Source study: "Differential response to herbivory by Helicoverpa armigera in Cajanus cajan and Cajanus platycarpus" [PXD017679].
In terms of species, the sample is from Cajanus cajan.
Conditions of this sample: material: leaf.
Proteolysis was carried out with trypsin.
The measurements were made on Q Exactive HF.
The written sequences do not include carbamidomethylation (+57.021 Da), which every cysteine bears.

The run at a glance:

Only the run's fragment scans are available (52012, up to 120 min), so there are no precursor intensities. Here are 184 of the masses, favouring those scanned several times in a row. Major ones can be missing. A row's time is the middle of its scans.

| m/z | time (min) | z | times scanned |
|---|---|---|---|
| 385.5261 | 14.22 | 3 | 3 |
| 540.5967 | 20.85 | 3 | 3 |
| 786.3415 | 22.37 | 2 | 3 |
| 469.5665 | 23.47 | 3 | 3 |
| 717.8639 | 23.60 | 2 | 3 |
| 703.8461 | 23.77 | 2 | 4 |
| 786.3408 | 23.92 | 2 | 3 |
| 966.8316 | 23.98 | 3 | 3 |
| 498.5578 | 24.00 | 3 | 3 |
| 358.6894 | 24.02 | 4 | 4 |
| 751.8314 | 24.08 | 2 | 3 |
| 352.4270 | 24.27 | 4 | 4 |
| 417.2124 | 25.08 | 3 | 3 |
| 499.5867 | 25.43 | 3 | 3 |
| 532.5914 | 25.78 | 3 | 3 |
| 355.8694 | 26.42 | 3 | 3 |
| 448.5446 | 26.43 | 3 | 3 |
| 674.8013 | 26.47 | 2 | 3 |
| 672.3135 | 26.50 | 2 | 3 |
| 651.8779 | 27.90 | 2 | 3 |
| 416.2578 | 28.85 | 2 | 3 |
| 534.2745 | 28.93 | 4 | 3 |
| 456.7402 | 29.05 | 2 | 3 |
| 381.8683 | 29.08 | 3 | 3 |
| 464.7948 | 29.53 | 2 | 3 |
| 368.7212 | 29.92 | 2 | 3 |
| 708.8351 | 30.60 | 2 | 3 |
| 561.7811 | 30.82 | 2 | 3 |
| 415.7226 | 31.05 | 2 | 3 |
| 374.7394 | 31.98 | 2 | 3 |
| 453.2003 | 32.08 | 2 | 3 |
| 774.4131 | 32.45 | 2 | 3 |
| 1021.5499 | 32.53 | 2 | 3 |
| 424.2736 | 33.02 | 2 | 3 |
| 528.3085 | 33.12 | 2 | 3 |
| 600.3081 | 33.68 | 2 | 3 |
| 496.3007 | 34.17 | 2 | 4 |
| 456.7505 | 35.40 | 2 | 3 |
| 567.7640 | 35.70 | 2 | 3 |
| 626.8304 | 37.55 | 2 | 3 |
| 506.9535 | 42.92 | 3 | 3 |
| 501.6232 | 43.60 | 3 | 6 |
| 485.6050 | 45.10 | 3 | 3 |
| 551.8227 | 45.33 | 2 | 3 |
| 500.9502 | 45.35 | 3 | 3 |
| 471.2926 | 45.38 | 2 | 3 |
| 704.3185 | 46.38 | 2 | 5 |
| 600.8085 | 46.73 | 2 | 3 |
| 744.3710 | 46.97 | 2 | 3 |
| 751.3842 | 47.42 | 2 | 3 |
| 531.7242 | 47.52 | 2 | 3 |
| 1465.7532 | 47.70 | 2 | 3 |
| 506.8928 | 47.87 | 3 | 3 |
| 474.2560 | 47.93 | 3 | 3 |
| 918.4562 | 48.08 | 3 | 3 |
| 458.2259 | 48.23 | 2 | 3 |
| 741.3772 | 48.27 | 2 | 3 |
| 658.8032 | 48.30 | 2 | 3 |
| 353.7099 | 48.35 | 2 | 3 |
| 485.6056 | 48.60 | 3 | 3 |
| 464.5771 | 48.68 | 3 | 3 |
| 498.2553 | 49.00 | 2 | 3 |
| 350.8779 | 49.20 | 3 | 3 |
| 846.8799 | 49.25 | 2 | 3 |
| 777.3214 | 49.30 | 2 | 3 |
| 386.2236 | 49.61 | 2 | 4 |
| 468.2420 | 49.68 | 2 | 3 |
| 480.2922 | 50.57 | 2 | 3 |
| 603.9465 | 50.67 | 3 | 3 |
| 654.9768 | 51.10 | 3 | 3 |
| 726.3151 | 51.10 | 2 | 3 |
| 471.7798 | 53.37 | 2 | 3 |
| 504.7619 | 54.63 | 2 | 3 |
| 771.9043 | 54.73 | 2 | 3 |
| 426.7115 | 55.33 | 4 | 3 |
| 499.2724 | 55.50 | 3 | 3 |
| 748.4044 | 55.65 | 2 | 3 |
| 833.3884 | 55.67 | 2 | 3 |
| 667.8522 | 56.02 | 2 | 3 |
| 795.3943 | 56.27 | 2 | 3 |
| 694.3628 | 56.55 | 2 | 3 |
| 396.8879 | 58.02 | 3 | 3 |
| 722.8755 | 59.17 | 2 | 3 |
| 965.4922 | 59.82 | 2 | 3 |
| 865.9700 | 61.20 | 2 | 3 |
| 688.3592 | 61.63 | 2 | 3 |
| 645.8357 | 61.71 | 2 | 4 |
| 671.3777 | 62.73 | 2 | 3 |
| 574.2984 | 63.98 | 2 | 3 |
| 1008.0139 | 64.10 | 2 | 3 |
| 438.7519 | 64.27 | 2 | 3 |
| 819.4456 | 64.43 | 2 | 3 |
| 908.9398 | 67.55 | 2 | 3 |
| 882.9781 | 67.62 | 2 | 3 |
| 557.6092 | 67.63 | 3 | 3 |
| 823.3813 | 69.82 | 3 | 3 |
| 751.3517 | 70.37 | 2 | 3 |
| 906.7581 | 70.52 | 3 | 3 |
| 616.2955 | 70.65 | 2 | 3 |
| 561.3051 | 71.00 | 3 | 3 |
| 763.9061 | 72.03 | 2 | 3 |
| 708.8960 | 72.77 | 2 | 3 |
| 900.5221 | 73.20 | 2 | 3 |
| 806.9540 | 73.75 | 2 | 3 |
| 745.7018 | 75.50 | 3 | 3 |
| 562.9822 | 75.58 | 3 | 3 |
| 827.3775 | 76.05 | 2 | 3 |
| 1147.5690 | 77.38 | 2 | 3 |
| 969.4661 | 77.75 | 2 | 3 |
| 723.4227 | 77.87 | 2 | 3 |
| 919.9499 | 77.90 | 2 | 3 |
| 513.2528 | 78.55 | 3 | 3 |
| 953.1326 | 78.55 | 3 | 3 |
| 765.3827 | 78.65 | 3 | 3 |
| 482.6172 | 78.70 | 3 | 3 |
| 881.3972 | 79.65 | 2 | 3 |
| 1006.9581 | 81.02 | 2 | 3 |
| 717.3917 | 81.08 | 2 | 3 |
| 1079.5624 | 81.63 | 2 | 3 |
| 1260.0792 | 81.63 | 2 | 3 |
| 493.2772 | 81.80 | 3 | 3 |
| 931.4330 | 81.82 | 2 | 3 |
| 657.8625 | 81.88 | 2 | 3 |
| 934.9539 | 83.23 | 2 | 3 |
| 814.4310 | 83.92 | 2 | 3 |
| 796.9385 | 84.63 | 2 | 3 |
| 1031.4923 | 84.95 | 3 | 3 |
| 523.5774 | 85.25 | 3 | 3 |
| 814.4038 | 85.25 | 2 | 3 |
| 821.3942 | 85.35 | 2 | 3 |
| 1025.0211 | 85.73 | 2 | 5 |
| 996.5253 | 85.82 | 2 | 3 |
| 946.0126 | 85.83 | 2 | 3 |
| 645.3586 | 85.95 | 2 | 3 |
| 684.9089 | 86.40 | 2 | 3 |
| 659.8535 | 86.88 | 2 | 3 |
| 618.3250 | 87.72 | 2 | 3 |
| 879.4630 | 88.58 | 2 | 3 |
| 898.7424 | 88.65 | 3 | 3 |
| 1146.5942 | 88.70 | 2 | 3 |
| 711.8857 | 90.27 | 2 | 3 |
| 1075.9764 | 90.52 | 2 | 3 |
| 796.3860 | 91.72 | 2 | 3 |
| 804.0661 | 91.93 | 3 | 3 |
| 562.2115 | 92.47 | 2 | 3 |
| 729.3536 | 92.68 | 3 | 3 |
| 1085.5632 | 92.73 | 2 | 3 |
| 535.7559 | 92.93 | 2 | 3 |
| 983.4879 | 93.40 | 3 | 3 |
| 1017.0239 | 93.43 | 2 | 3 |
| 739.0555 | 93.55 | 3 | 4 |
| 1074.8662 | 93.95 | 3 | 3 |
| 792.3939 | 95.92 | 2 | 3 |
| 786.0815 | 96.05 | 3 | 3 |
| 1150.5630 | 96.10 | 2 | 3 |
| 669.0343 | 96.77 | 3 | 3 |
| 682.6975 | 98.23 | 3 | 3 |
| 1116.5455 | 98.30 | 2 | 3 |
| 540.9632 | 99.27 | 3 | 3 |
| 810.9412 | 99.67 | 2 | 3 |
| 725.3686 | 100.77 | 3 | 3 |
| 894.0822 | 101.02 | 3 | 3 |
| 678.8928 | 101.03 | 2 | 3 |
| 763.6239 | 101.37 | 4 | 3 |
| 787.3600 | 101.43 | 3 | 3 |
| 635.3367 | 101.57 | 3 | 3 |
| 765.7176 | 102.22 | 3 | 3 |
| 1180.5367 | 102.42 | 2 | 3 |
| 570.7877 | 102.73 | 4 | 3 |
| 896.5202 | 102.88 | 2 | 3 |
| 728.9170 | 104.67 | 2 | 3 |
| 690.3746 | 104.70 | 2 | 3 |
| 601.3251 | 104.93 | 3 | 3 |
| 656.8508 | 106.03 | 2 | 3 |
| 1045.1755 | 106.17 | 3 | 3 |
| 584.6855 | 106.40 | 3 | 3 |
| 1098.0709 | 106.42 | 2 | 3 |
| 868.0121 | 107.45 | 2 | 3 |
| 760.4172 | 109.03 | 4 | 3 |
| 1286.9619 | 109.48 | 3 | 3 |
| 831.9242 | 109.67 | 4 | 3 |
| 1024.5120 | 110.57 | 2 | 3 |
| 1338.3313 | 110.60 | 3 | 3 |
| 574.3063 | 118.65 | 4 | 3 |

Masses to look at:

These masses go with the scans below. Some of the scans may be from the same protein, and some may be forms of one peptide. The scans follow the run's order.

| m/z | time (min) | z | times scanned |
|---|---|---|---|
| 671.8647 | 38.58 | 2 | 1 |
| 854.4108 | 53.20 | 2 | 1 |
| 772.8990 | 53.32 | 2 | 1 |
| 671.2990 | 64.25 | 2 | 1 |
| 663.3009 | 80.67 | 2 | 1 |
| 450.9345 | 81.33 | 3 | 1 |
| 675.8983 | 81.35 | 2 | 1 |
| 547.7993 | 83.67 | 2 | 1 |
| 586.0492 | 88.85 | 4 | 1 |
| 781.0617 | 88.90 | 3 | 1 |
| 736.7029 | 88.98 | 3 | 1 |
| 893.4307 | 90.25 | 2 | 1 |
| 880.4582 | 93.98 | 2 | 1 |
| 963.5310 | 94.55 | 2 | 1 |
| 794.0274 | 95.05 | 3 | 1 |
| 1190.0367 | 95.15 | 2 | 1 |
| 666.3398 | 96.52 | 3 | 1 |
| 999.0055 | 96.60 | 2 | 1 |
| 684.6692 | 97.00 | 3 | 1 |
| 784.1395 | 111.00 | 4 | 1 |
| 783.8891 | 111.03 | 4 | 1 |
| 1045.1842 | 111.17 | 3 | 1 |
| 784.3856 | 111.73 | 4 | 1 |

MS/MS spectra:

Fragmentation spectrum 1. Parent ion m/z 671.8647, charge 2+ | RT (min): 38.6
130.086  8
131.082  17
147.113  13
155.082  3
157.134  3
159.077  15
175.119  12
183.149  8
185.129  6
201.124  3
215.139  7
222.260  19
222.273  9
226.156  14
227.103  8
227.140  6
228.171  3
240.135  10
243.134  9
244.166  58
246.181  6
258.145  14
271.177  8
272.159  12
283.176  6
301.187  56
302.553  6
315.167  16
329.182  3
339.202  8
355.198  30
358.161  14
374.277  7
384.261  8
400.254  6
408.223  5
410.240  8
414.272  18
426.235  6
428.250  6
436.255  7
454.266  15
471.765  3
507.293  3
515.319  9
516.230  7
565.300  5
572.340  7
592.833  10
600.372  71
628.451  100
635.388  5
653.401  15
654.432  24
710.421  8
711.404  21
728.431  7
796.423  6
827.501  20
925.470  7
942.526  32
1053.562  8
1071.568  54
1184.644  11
Matched peaks:
147.113  y1
246.181  y2
374.277  y3
600.372  y5
728.431  y6
827.501  y7
942.526  y8
471.765  y8++
1071.568  y9
1184.644  y10
592.833  y10++
159.077  b2
272.159  b3
516.230  b5
130.086  y1-NH3
228.171  y2-H2O
710.421  y6-H2O
711.404  y6-NH3
1053.562  y9-H2O
131.082  a2
244.166  a3
157.134  internal AI-CO
185.129  internal AI
215.139  internal IE-CO
227.103  internal PE
240.135  internal EK-H2O
243.134  internal IE
258.145  internal EK
355.198  internal PEK
358.161  internal IED
454.266  internal PEKV
Best hit: SAIEDVQPEKVK - secure
Protein: oligopeptidase A (KK1_012667, A0A151THA9)

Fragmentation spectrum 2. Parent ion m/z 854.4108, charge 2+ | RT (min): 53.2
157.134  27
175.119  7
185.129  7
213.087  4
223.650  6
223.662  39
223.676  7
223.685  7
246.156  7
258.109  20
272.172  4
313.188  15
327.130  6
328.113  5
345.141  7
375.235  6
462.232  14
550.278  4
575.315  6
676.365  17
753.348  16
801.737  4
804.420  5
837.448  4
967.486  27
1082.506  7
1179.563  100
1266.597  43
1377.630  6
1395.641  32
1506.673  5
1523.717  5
Matched peaks:
175.119  y1
246.156  y2
462.232  y4
575.315  y5
676.365  y6
804.420  y7
967.486  y8
1082.506  y9
1179.563  y10
1266.597  y11
1395.641  y12
185.129  b2
313.188  b3
1377.630  y12-H2O
1506.673  y13-NH3
753.348  y13-H2O++
157.134  a2
213.087  internal PD
258.109  internal QE
327.130  internal QES-H2O
345.141  internal QES
Best hit: AIQESPDYQTLSEAR - secure
Protein: oligopeptidase A (KK1_012667, A0A151THA9)

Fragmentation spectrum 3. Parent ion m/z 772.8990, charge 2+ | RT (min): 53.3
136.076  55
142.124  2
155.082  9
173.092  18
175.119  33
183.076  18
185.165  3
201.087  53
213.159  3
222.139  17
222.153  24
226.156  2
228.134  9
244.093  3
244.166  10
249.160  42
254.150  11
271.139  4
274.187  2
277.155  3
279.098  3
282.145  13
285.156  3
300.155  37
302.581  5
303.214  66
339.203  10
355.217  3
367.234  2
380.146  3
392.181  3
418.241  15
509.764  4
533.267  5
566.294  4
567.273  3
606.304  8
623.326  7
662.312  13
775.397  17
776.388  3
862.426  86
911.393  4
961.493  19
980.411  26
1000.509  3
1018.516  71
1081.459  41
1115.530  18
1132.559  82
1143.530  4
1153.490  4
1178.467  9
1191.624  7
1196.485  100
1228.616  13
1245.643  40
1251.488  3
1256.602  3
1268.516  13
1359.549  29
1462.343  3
Matched peaks:
175.119  y1
303.214  y2
418.241  y3
533.267  y4
662.312  y5
775.397  y6
862.426  y7
961.493  y8
1018.516  y9
509.764  y9++
1132.559  y10
1245.643  y11
623.326  y11++
201.087  b2
300.155  b3
1000.509  y9-H2O
1115.530  y10-NH3
1228.616  y11-NH3
183.076  b2-H2O
282.145  b3-H2O
566.294  b6-H2O
567.273  b6-NH3
173.092  a2
185.165  internal VL-CO
213.159  internal VL
228.134  internal LN
271.139  internal NGV
285.156  internal LNG
Best hit: EAVLNGVSLEDDKR - secure
Protein: oligopeptidase A (KK1_012667, A0A151THA9)

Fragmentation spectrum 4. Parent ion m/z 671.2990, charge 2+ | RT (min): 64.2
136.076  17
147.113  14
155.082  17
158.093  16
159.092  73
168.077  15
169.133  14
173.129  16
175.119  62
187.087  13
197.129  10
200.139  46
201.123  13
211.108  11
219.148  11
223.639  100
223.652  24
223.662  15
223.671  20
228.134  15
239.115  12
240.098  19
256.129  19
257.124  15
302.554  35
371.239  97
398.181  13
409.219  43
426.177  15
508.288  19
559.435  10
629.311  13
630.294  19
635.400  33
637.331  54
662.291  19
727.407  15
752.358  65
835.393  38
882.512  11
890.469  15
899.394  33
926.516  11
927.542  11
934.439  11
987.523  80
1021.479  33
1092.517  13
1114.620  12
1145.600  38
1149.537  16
Matched peaks:
175.119  y1
409.219  y3
508.288  y4
637.331  y5
752.358  y6
899.394  y7
257.124  b3
835.393  y7-CH4SO
1021.479  y8-CH4SO
1092.517  y9-CH4SO
1149.537  y10-CH4SO
168.077  b2-H2O
239.115  b3-H2O
240.098  b3-NH3
426.177  b4-NH3
158.093  a2
662.291  precursor-H2O++
159.092  immonium W
Best hit: QGAWM(+15.99)DEVFSR - secure
Protein: oligopeptidase A (KK1_012667, A0A151THA9)

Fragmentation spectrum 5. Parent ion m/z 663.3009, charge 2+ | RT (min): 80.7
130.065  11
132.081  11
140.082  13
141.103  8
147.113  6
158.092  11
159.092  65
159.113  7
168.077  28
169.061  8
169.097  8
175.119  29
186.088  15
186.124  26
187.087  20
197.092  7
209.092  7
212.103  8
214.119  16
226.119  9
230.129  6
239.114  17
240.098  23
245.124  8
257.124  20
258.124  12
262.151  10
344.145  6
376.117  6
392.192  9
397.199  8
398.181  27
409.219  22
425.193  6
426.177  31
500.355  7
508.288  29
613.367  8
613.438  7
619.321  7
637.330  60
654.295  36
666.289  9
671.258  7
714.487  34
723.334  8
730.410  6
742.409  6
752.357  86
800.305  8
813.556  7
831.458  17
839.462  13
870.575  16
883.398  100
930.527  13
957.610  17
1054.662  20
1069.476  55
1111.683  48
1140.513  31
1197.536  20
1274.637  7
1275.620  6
Relative to scan 4, this peptide measures about 16.00 Da lighter. The peaks in common include scan 4's b3, y1, y3, y4, y5 and y6. Moved by the same mass: that scan's y7 to 883.398.
Matched peaks:
175.119  y1
262.151  y2
409.219  y3
508.288  y4
637.330  y5
752.357  y6
883.398  y7
1069.476  y8
1140.513  y9
1197.536  y10
186.088  b2
257.124  b3
245.124  y2-NH3
392.192  y3-NH3
619.321  y5-H2O
168.077  b2-H2O
169.061  b2-NH3
239.114  b3-H2O
240.098  b3-NH3
425.193  b4-H2O
426.177  b4-NH3
671.258  b6-H2O
800.305  b7-H2O
158.092  a2
654.295  precursor-H2O++
230.129  internal AW-CO
258.124  internal AW
344.145  internal DEV
376.117  internal MDE
159.092  immonium W
Best hit: QGAWMDEVFSR - secure
Protein: oligopeptidase A (KK1_012667, A0A151THA9)

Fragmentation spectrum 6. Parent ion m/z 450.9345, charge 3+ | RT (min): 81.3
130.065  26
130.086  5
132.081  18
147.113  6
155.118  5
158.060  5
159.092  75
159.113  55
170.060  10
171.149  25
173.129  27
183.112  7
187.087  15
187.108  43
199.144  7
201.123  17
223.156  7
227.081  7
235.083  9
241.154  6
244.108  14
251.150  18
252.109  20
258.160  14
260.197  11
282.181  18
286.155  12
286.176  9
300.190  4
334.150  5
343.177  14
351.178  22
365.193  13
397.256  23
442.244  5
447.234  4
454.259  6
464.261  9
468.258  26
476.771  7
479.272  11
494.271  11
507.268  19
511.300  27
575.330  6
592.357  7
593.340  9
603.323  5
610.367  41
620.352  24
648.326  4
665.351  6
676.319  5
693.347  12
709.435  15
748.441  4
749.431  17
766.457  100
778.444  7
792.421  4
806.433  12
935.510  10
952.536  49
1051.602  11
Matched peaks:
147.113  y1
260.197  y2
397.256  y3
511.300  y4
610.367  y5
709.435  y6
766.457  y7
952.536  y8
476.771  y8++
1051.602  y9
201.123  b2
300.190  b3
130.086  y1-NH3
494.271  y4-NH3
593.340  y5-NH3
749.431  y7-NH3
935.510  y8-NH3
468.258  y8-NH3++
183.112  b2-H2O
282.181  b3-H2O
173.129  a2
159.113  internal SV-CO
171.149  internal VV-CO
187.108  internal SV
199.144  internal VV
223.156  internal HL-CO
244.108  internal WG
251.150  internal HL
252.109  internal NH
258.160  internal VW-CO
286.155  internal VW
286.176  internal SVV
343.177  internal VWG
351.178  internal VNH
365.193  internal NHL
442.244  internal VVWG
464.261  internal VNHL
159.092  immonium W
Best hit: LSVVWGVVNHLK - secure
Protein: oligopeptidase A (KK1_012667, A0A151THA9)

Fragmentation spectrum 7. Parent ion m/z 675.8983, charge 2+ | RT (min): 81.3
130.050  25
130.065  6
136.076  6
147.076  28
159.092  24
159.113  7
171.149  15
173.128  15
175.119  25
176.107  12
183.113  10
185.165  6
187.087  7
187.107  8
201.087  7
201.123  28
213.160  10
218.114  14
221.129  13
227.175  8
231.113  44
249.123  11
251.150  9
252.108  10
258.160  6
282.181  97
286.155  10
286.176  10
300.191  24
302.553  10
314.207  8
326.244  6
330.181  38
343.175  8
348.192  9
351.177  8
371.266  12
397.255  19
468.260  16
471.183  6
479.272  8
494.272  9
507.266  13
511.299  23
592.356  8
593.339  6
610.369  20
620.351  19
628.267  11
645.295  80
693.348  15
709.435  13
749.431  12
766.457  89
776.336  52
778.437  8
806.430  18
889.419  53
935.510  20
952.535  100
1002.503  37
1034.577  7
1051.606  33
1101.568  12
Same neutral mass as scan 6, in a different charge state and at about the same time. The peaks in common include that scan's b3, y3, y4, y5, y6, y7, y8 and y9.
Matched peaks:
397.255  y3
511.299  y4
610.369  y5
709.435  y6
766.457  y7
952.535  y8
1051.606  y9
201.123  b2
300.191  b3
494.272  y4-NH3
593.339  y5-NH3
749.431  y7-NH3
935.510  y8-NH3
468.260  y8-NH3++
1034.577  y9-NH3
183.113  b2-H2O
282.181  b3-H2O
173.128  a2
159.113  internal SV-CO
187.107  internal SV
251.150  internal HL
252.108  internal NH
258.160  internal VW-CO
286.155  internal VW
286.176  internal SVV
343.175  internal VWG
351.177  internal VNH
159.092  immonium W
Best hit: LSVVWGVVNHLK - secure
Protein: oligopeptidase A (KK1_012667, A0A151THA9)
Probable second peptide in the scan: FTVLLMPNGSDR, 2+, precursor 675.35. Ions: y1 175.119, b2 249.123, b3 348.192, y6 645.295, y7 776.336, y8 889.419, y9 1002.503, y10 1101.568

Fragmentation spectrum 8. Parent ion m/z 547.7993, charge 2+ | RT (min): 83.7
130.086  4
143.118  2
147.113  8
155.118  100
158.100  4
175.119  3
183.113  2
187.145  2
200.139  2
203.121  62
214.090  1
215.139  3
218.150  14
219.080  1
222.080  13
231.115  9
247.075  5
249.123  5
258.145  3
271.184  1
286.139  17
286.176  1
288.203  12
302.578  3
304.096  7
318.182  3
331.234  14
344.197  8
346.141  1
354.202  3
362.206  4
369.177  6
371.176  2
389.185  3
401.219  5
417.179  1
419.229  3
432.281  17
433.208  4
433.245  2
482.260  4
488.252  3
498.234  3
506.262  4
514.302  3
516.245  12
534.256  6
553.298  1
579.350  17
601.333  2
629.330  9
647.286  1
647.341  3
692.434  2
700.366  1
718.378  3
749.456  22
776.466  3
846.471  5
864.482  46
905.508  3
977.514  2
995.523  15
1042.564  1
Matched peaks:
147.113  y1
218.150  y2
331.234  y3
432.281  y4
579.350  y5
692.434  y6
749.456  y7
864.482  y8
995.523  y9
231.115  b2
346.141  b3
516.245  b5
130.086  y1-NH3
200.139  y2-H2O
846.471  y8-H2O
977.514  y9-H2O
498.234  b5-H2O
203.121  a2
488.252  a5
187.145  internal TL-CO
215.139  internal TL
219.080  internal MD-CO
247.075  internal MD
249.123  internal FT
286.139  internal DGL
286.176  internal TLA
304.096  internal MDG
318.182  internal GLF
344.197  internal LFT-H2O
362.206  internal LFT
417.179  internal MDGL
419.229  internal GLFT
433.208  internal DGLF
433.245  internal FTLA
Best hit: VMDGLFTLAK - secure
Protein: oligopeptidase A (KK1_012667, A0A151THA9)

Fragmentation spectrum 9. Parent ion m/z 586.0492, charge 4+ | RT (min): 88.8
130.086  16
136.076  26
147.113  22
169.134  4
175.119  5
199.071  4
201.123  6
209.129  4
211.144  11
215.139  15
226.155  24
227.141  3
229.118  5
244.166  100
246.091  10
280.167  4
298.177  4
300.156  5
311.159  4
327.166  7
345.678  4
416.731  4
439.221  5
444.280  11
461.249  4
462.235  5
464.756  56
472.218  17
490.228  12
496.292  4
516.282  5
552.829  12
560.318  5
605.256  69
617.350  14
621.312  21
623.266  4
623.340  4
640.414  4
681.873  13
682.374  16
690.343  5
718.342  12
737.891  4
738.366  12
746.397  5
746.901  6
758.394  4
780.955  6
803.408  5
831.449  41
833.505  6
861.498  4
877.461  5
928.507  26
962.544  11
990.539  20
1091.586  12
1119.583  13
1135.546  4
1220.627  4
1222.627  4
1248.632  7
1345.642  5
Matched peaks:
147.113  y1
244.166  y2
444.280  y4
496.292  y8++
552.829  y9++
617.350  y10++
681.873  y11++
746.397  y12++
803.408  y13++
623.266  b5
490.228  b8++
130.086  y1-NH3
226.155  y2-H2O
227.141  y2-NH3
737.891  y12-NH3++
199.071  b2-H2O
327.166  b3-H2O
605.256  b5-H2O
718.342  b6-H2O
201.123  internal SL
211.144  internal LP
229.118  internal DI
280.167  internal SLP-H2O
298.177  internal SLP
136.076  immonium Y
682.374  y11++ 13C
746.901  y12++ 13C
Best hit: ESKYDINEEELRPFFSLPK - secure
Protein: oligopeptidase A (KK1_012667, A0A151THA9)

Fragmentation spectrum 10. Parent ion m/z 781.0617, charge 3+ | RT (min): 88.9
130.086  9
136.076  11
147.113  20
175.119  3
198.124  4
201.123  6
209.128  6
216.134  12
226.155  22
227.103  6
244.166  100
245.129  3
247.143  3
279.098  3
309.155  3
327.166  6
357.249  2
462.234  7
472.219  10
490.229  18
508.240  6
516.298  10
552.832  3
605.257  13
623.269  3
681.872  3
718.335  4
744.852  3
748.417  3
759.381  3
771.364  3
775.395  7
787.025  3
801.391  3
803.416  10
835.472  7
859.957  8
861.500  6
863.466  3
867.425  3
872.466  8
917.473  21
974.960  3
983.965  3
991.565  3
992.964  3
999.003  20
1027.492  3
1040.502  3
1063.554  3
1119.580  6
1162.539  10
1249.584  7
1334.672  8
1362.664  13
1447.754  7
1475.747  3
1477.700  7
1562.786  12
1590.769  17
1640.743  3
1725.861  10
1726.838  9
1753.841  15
Same neutral mass as scan 9, in a different charge state and at about the same time. Recurring here: scan 9's b5, y1, y2, y9++, y11++ and y13++.
Matched peaks:
147.113  y1
244.166  y2
357.249  y3
835.472  y7
991.565  y8
552.832  y9++
681.872  y11++
803.416  y13++
859.957  y14++
917.473  y15++
999.003  y16++
508.240  b4
623.269  b5
992.964  b16++
130.086  y1-NH3
226.155  y2-H2O
327.166  b3-H2O
605.257  b5-H2O
718.335  b6-H2O
744.852  b12-H2O++
983.965  b16-H2O++
1040.502  b17-H2O++
198.124  internal SK-H2O
201.123  internal SL
216.134  internal SK
245.129  internal PF
279.098  internal YD
136.076  immonium Y
Best hit: ESKYDINEEELRPFFSLPK - secure
Protein: oligopeptidase A (KK1_012667, A0A151THA9)

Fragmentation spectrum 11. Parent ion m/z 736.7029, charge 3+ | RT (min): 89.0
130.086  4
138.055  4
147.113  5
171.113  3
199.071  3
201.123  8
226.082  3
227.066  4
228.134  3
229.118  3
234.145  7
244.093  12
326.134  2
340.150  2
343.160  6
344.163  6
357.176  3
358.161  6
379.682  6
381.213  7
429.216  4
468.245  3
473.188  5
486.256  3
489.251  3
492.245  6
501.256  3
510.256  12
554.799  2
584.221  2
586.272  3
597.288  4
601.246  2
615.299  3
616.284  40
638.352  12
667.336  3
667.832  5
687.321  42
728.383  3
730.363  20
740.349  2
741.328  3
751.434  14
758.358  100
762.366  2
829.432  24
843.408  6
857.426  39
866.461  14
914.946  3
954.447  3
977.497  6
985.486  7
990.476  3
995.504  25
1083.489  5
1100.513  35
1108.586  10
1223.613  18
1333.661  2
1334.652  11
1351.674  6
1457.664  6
Matched peaks:
147.113  y1
234.145  y2
381.213  y3
510.256  y4
638.352  y5
751.434  y6
866.461  y7
995.504  y8
1108.586  y9
554.799  y9++
1223.613  y10
1351.674  y11
501.256  b4
616.284  b5
687.321  b6
344.163  b6++
758.358  b7
379.682  b7++
857.426  b8
429.216  b8++
985.486  b9
1100.513  b10
1457.664  b13
130.086  y1-NH3
492.245  y4-H2O
977.497  y8-H2O
489.251  y8-H2O++
1333.661  y11-H2O
1334.652  y11-NH3
667.336  y11-H2O++
667.832  y11-NH3++
740.349  b7-H2O
741.328  b7-NH3
1083.489  b10-NH3
730.363  a7
829.432  a8
171.113  internal AV
201.123  internal DI-CO
228.134  internal VQ
229.118  internal DI
244.093  internal QD
340.150  internal DIE-H2O
343.160  internal VQD
357.176  internal QDI
358.161  internal DIE
473.188  internal DIED
486.256  internal EDLK
Best hit: RASWDAAVQDIEDLKEFSK - secure
Protein: oligopeptidase A (KK1_012667, A0A151THA9)

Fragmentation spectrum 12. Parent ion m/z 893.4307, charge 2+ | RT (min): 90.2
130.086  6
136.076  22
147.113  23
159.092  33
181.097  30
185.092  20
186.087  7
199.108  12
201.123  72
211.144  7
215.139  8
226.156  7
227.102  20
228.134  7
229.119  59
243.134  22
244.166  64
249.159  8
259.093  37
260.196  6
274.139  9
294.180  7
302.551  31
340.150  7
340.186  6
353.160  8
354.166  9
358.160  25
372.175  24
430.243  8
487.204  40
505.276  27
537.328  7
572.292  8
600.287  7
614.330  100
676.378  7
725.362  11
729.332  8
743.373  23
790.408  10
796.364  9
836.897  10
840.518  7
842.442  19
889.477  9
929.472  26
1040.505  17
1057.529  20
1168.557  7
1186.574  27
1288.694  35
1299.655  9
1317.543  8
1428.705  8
Matched peaks:
147.113  y1
244.166  y2
430.243  y3
614.330  y5
743.373  y6
842.442  y7
929.472  y8
1057.529  y9
1186.574  y10
1299.655  y11
1428.705  y12
229.119  b2
358.160  b3
487.204  b4
600.287  b5
729.332  b6
130.086  y1-NH3
226.156  y2-H2O
725.362  y6-H2O
1040.505  y9-NH3
1168.557  y10-H2O
340.150  b3-H2O
201.123  a2
572.292  a5
185.092  internal PS
199.108  internal EP-CO
215.139  internal LE-CO
227.102  internal EP
243.134  internal LE
259.093  internal EE
354.166  internal LEE-H2O
372.175  internal LEE
159.092  immonium W
Best hit: DLEELEQSVEPSWPK - secure
Protein: oligopeptidase A (KK1_012667, A0A151THA9)

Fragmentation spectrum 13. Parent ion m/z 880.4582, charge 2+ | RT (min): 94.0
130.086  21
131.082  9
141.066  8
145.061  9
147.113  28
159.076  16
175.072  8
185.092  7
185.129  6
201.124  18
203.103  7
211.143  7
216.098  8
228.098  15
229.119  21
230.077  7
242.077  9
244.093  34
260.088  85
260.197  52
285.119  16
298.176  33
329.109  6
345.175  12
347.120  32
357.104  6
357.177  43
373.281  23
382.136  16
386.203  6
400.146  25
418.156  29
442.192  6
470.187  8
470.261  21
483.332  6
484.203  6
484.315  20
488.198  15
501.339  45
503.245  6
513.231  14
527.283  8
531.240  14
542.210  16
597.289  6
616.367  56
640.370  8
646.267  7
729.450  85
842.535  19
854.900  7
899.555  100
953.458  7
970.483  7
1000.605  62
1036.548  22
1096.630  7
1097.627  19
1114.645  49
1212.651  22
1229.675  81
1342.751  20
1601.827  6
Matched peaks:
147.113  y1
260.197  y2
373.281  y3
501.339  y4
616.367  y5
729.450  y6
842.535  y7
899.555  y8
1000.605  y9
1114.645  y10
1229.675  y11
1342.751  y12
1601.827  y15
159.076  b2
418.156  b5
531.240  b6
646.267  b7
130.086  y1-NH3
483.332  y4-H2O
484.315  y4-NH3
1096.630  y10-H2O
1097.627  y10-NH3
1212.651  y11-NH3
141.066  b2-H2O
228.098  b3-H2O
285.119  b4-H2O
400.146  b5-H2O
513.231  b6-H2O
131.082  a2
503.245  a6
145.061  internal SG
175.072  internal SS
201.124  internal DL-CO
216.098  internal NT
229.119  internal DL
230.077  internal DN
242.077  internal SGD-H2O
244.093  internal DQ
260.088  internal SGD
347.120  internal SSGD
357.177  internal IDQ
386.203  internal NTGI
470.261  internal IIDQ
Best hit: ASSGDLDNTGIIDQILK - secure
Protein: oligopeptidase A (KK1_012667, A0A151THA9)

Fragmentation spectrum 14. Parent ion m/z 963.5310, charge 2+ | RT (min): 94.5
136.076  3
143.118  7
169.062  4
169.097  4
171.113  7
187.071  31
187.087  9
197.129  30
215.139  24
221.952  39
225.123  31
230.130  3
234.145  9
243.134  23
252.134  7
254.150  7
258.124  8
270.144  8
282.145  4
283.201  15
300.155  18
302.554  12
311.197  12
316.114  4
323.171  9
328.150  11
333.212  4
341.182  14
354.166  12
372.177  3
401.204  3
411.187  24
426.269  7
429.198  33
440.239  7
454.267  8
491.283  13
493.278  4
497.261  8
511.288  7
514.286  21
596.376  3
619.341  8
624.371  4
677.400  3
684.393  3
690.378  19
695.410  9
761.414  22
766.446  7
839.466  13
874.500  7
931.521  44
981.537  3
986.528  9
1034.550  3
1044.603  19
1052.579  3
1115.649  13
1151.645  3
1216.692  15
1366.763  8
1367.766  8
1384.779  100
Matched peaks:
234.145  y2
333.212  y3
491.283  y5
619.341  y6
690.378  y7
761.414  y8
874.500  y9
931.521  y10
1044.603  y11
1115.649  y12
1216.692  y13
1384.779  y15
243.134  b2
372.177  b3
429.198  b4
1366.763  y15-H2O
225.123  b2-H2O
354.166  b3-H2O
411.187  b4-H2O
1034.550  b11-H2O
215.139  a2
401.204  a4
143.118  internal GL-CO
169.062  internal EG-H2O
169.097  internal PA
171.113  internal GL
187.071  internal EG
252.134  internal PAT-H2O
270.144  internal PAT
282.145  internal IEG-H2O
300.155  internal IEG
341.182  internal PATA
454.267  internal PATAL
511.288  internal PATALG
1367.766  y15-H2O 13C
Best hit: EIEGLPATALGLAAQSAVSK - secure
Protein: oligopeptidase A (KK1_012667, A0A151THA9)

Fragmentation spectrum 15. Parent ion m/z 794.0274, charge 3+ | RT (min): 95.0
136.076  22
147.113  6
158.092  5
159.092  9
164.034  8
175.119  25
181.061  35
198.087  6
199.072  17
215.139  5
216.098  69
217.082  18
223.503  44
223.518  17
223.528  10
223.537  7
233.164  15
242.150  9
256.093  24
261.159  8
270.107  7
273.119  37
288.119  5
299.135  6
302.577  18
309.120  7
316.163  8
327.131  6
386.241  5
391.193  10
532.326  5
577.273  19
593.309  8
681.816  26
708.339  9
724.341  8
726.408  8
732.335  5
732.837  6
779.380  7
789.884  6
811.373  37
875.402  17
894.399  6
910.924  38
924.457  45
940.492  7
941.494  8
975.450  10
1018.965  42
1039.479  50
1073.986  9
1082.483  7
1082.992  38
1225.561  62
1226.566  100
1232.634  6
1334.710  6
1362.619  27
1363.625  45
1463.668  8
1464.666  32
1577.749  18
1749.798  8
Matched peaks:
175.119  y1
391.193  y3
577.273  y4
724.341  y5
811.373  y6
924.457  y7
1039.479  y8
1225.561  y9
1362.619  y10
681.816  y10++
1463.668  y11
732.335  y11++
1082.483  y19++
216.098  b2
273.119  b3
158.092  y1-NH3
1073.986  y19-NH3++
198.087  b2-H2O
199.072  b2-NH3
256.093  b3-NH3
327.131  b4-NH3
215.139  internal LT
217.082  internal SE
270.107  internal ASE-H2O
288.119  internal ASE
159.092  immonium W
732.837  y11++ 13C
1082.992  y19++ 13C
1226.566  y9 13C
1363.625  y10 13C
1464.666  y11 13C
Best hit: SQGASEAGDLTHWDISFWSER isolated at M+1 - secure
Protein: oligopeptidase A (KK1_012667, A0A151THA9)

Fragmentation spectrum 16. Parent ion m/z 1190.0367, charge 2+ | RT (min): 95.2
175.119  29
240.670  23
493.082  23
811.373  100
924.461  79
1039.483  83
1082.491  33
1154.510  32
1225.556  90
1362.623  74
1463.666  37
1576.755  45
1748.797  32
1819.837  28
Matched peaks:
175.119  y1
811.373  y6
924.461  y7
1039.483  y8
1225.556  y9
1362.623  y10
1463.666  y11
1576.755  y12
1748.797  y14
1819.837  y15
1082.491  y19++
1154.510  b12
Best hit: SQGASEAGDLTHWDISFWSER - secure
Protein: oligopeptidase A (KK1_012667, A0A151THA9)

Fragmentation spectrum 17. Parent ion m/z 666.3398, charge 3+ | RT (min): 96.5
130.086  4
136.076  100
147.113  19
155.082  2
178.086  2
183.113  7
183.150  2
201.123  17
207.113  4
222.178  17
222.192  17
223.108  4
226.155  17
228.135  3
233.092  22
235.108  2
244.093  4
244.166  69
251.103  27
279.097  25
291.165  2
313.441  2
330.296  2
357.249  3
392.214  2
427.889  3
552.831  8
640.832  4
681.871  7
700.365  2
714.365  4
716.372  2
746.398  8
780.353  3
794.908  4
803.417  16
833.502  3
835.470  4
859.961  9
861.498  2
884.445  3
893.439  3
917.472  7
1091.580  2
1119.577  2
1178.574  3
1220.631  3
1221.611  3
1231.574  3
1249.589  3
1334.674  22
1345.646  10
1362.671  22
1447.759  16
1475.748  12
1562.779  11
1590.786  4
Compared with scan 10, the neutral mass is about 344.17 Da lighter. Shared peaks include scan 10's y2, y3, y7, y9++, y11++, y13++, y14++ and y15++. Moved by the same mass: scan 10's b5 to 279.097 (b2 here).
Matched peaks:
147.113  y1
244.166  y2
357.249  y3
835.470  y7
552.831  y9++
681.871  y11++
746.398  y12++
803.417  y13++
859.961  y14++
917.472  y15++
279.097  b2
130.086  y1-NH3
226.155  y2-H2O
794.908  y13-NH3++
251.103  a2
183.113  internal SL-H2O
201.123  internal SL
207.113  internal FS-CO
228.135  internal IN
235.108  internal FS
244.093  internal NE
136.076  immonium Y
Best hit: YDINEEELRPFFSLPK - secure
Protein: oligopeptidase A (KK1_012667, A0A151THA9)

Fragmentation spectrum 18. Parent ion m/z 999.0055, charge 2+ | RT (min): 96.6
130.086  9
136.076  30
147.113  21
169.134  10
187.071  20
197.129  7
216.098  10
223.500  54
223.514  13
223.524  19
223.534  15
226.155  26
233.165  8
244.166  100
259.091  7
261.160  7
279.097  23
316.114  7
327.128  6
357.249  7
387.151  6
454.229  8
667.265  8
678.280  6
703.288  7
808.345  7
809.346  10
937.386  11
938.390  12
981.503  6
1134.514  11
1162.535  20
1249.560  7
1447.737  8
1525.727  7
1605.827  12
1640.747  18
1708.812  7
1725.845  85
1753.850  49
Same neutral mass as scan 17, at another charge and at about the same time. Recurring here: scan 17's b2, y1, y2 and y3.
Matched peaks:
147.113  y1
244.166  y2
357.249  y3
1605.827  y13
279.097  b2
1162.535  b9
1640.747  b13
1753.850  b14
130.086  y1-NH3
226.155  y2-H2O
1725.845  a14
259.091  internal EE
136.076  immonium Y
Best hit: YDINEEELRPFFSLPK - probable
Protein: oligopeptidase A (KK1_012667, A0A151THA9)

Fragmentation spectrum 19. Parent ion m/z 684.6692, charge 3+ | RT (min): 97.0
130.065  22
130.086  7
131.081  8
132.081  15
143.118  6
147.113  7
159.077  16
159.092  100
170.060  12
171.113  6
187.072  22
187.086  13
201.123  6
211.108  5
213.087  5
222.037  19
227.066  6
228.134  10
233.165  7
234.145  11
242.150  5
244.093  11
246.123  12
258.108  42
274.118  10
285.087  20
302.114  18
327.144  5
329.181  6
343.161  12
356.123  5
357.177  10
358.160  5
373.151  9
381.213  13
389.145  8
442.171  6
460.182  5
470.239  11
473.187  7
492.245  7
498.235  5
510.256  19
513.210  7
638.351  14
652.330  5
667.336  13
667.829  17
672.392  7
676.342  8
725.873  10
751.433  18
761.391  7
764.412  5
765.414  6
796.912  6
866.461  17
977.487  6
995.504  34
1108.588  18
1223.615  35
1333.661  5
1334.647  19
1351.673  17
Relative to scan 11, this peptide measures about 156.10 Da lighter. Recurring here: that scan's y4, y5, y6, y7, y8, y9, y10 and y11. Moved by the same mass: that scan's b5 to 460.182 (b4 here).
Matched peaks:
147.113  y1
234.145  y2
381.213  y3
510.256  y4
638.351  y5
751.433  y6
866.461  y7
995.504  y8
1108.588  y9
1223.615  y10
1351.673  y11
676.342  y11++
725.873  y12++
761.391  y13++
796.912  y14++
159.077  b2
460.182  b4
130.086  y1-NH3
492.245  y4-H2O
977.487  y8-H2O
1333.661  y11-H2O
1334.647  y11-NH3
667.336  y11-H2O++
667.829  y11-NH3++
327.144  b3-H2O
442.171  b4-H2O
513.210  b5-H2O
131.081  a2
143.118  internal AV-CO
171.113  internal AV
187.072  internal DA
228.134  internal VQ
242.150  internal AAV
244.093  internal QD
246.123  internal SW-CO
258.108  internal DAA
274.118  internal SW
302.114  internal WD
343.161  internal VQD
357.177  internal QDI
358.160  internal DIE
373.151  internal WDA
389.145  internal SWD
473.187  internal DIED
159.092  immonium W
Best hit: ASWDAAVQDIEDLKEFSK - secure
Protein: oligopeptidase A (KK1_012667, A0A151THA9)

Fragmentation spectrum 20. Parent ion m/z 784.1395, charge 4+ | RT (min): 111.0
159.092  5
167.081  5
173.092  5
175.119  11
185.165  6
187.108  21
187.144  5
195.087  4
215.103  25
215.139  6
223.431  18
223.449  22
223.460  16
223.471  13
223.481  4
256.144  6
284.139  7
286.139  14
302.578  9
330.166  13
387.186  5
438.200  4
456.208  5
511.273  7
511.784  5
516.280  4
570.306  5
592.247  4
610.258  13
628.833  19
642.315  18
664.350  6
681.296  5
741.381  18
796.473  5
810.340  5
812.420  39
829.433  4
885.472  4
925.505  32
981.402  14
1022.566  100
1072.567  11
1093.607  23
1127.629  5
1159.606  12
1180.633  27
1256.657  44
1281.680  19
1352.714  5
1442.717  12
Matched peaks:
175.119  y1
511.273  y4
642.315  y5
741.381  y6
812.420  y7
925.505  y8
1072.567  y9
1159.606  y10
1256.657  y11
628.833  y11++
664.350  y12++
1442.717  y13
885.472  y16++
195.087  b2
610.258  b6
681.296  b7
810.340  b8
981.402  b10
592.247  b6-H2O
173.092  internal AT
187.144  internal IT-CO
215.139  internal IT
256.144  internal PW-CO
284.139  internal PW
330.166  internal TLD
516.280  internal PSFIA
159.092  immonium W
Best hit: GHENATAENGPWVITLDAPSFIAVMQHAR isolated at M+1 - secure
Protein: oligopeptidase A (KK1_012667, A0A151THA9)

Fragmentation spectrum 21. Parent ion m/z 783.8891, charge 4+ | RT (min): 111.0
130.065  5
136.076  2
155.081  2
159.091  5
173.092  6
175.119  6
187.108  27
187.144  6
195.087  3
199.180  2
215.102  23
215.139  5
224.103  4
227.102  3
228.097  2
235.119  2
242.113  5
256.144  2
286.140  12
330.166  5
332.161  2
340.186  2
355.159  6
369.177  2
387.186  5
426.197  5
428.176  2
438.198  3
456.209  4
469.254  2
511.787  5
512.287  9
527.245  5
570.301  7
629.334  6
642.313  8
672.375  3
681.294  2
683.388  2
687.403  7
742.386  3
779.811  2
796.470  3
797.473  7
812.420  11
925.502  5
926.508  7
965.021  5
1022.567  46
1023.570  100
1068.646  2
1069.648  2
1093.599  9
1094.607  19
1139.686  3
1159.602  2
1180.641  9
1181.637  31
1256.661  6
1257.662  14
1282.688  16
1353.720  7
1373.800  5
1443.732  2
Matched peaks:
175.119  y1
256.144  y4++
642.313  y5
812.420  y7
925.502  y8
1159.602  y10
1256.661  y11
195.087  b2
681.294  b7
159.091  immonium W
Best hit: GHENATAENGPWVITLDAPSFIAVMQHAR - probable
Protein: oligopeptidase A (KK1_012667, A0A151THA9)
Probable second peptide in the scan: DVATSAPELLTFFR, 2+, precursor 783.91. Ions: b2 215.102, b3 286.140, b4 387.186, y3 469.254, y4 570.301, y5 683.388, y6 796.470, y8 1022.567, y9 1093.599, y10 1180.641

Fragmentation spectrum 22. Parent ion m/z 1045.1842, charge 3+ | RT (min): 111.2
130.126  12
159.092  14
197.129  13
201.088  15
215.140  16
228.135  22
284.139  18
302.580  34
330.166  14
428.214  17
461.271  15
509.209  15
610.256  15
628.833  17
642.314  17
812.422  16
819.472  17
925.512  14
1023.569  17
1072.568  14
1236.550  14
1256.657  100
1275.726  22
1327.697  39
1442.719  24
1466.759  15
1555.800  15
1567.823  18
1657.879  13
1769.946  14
Matched peaks:
642.314  y5
812.422  y7
925.512  y8
1072.568  y9
1256.657  y11
628.833  y11++
1327.697  y12
1442.719  y13
1555.800  y14
1769.946  y16
509.209  b5
610.256  b6
197.129  internal IT-H2O
201.088  internal AE
215.140  internal IT
284.139  internal PW
330.166  internal TLD
159.092  immonium W
Best hit: GHENATAENGPWVITLDAPSFIAVMQHAR isolated at M+1 - probable
Protein: oligopeptidase A (KK1_012667, A0A151THA9)

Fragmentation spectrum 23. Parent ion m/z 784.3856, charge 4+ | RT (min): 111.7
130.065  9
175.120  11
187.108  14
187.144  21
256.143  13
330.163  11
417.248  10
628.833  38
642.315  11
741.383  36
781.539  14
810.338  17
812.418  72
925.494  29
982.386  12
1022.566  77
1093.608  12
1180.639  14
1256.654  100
Matched peaks:
175.120  y1
256.143  y4++
642.315  y5
741.383  y6
812.418  y7
925.494  y8
1256.654  y11
628.833  y11++
810.338  b8
982.386  b10
330.163  internal TLD
Best hit: GHENATAEN(+0.98)GPWVITLDAPSFIAVMQHAR isolated at M+1 - probable
Protein: oligopeptidase A (KK1_012667, A0A151THA9)

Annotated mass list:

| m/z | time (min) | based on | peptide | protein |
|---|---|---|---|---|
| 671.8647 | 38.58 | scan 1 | SAIEDVQPEKVK | oligopeptidase A (A0A151THA9) |
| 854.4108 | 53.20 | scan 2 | AIQESPDYQTLSEAR | oligopeptidase A (A0A151THA9) |
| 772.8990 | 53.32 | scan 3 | EAVLNGVSLEDDKR | oligopeptidase A (A0A151THA9) |
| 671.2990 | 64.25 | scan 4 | QGAWM(+15.99)DEVFSR | oligopeptidase A (A0A151THA9) |
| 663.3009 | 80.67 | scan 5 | QGAWMDEVFSR | oligopeptidase A (A0A151THA9) |
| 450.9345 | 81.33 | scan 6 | LSVVWGVVNHLK | oligopeptidase A (A0A151THA9) |
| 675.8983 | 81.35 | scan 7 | LSVVWGVVNHLK | oligopeptidase A (A0A151THA9) |
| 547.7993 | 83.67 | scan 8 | VMDGLFTLAK | oligopeptidase A (A0A151THA9) |
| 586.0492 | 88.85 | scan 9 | ESKYDINEEELRPFFSLPK | oligopeptidase A (A0A151THA9) |
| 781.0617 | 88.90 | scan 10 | ESKYDINEEELRPFFSLPK | oligopeptidase A (A0A151THA9) |
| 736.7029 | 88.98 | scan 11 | RASWDAAVQDIEDLKEFSK | oligopeptidase A (A0A151THA9) |
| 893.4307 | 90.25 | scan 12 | DLEELEQSVEPSWPK | oligopeptidase A (A0A151THA9) |
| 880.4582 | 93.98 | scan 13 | ASSGDLDNTGIIDQILK | oligopeptidase A (A0A151THA9) |
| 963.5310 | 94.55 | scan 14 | EIEGLPATALGLAAQSAVSK | oligopeptidase A (A0A151THA9) |
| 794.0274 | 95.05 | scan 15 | SQGASEAGDLTHWDISFWSER isolated at M+1 | oligopeptidase A (A0A151THA9) |
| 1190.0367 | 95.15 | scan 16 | SQGASEAGDLTHWDISFWSER | oligopeptidase A (A0A151THA9) |
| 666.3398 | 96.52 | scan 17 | YDINEEELRPFFSLPK | oligopeptidase A (A0A151THA9) |
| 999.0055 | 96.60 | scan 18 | YDINEEELRPFFSLPK | oligopeptidase A (A0A151THA9) |
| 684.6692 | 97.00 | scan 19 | ASWDAAVQDIEDLKEFSK | oligopeptidase A (A0A151THA9) |
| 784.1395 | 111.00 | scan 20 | GHENATAENGPWVITLDAPSFIAVMQHAR isolated at M+1 | oligopeptidase A (A0A151THA9) |
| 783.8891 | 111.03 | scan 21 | GHENATAENGPWVITLDAPSFIAVMQHAR | oligopeptidase A (A0A151THA9) |
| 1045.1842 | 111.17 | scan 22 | GHENATAENGPWVITLDAPSFIAVMQHAR isolated at M+1 | oligopeptidase A (A0A151THA9) |
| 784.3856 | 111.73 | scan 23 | GHENATAEN(+0.98)GPWVITLDAPSFIAVMQHAR isolated at M+1 | oligopeptidase A (A0A151THA9) |

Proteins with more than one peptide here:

- Scans 1, 2, 3, 4, 5, 6, 7, 8, 9, 10, 11, 12, 13, 14, 15, 16, 17, 18, 19, 20, 21, 22 and 23: 15 peptides of oligopeptidase A (KK1_012667, A0A151THA9). These scans cover residues 114-128, 140-151, 161-172, 189-203, 213-226, 269-317, 333-349, 387-426, 429-457 and 511-521 of its 861 residues.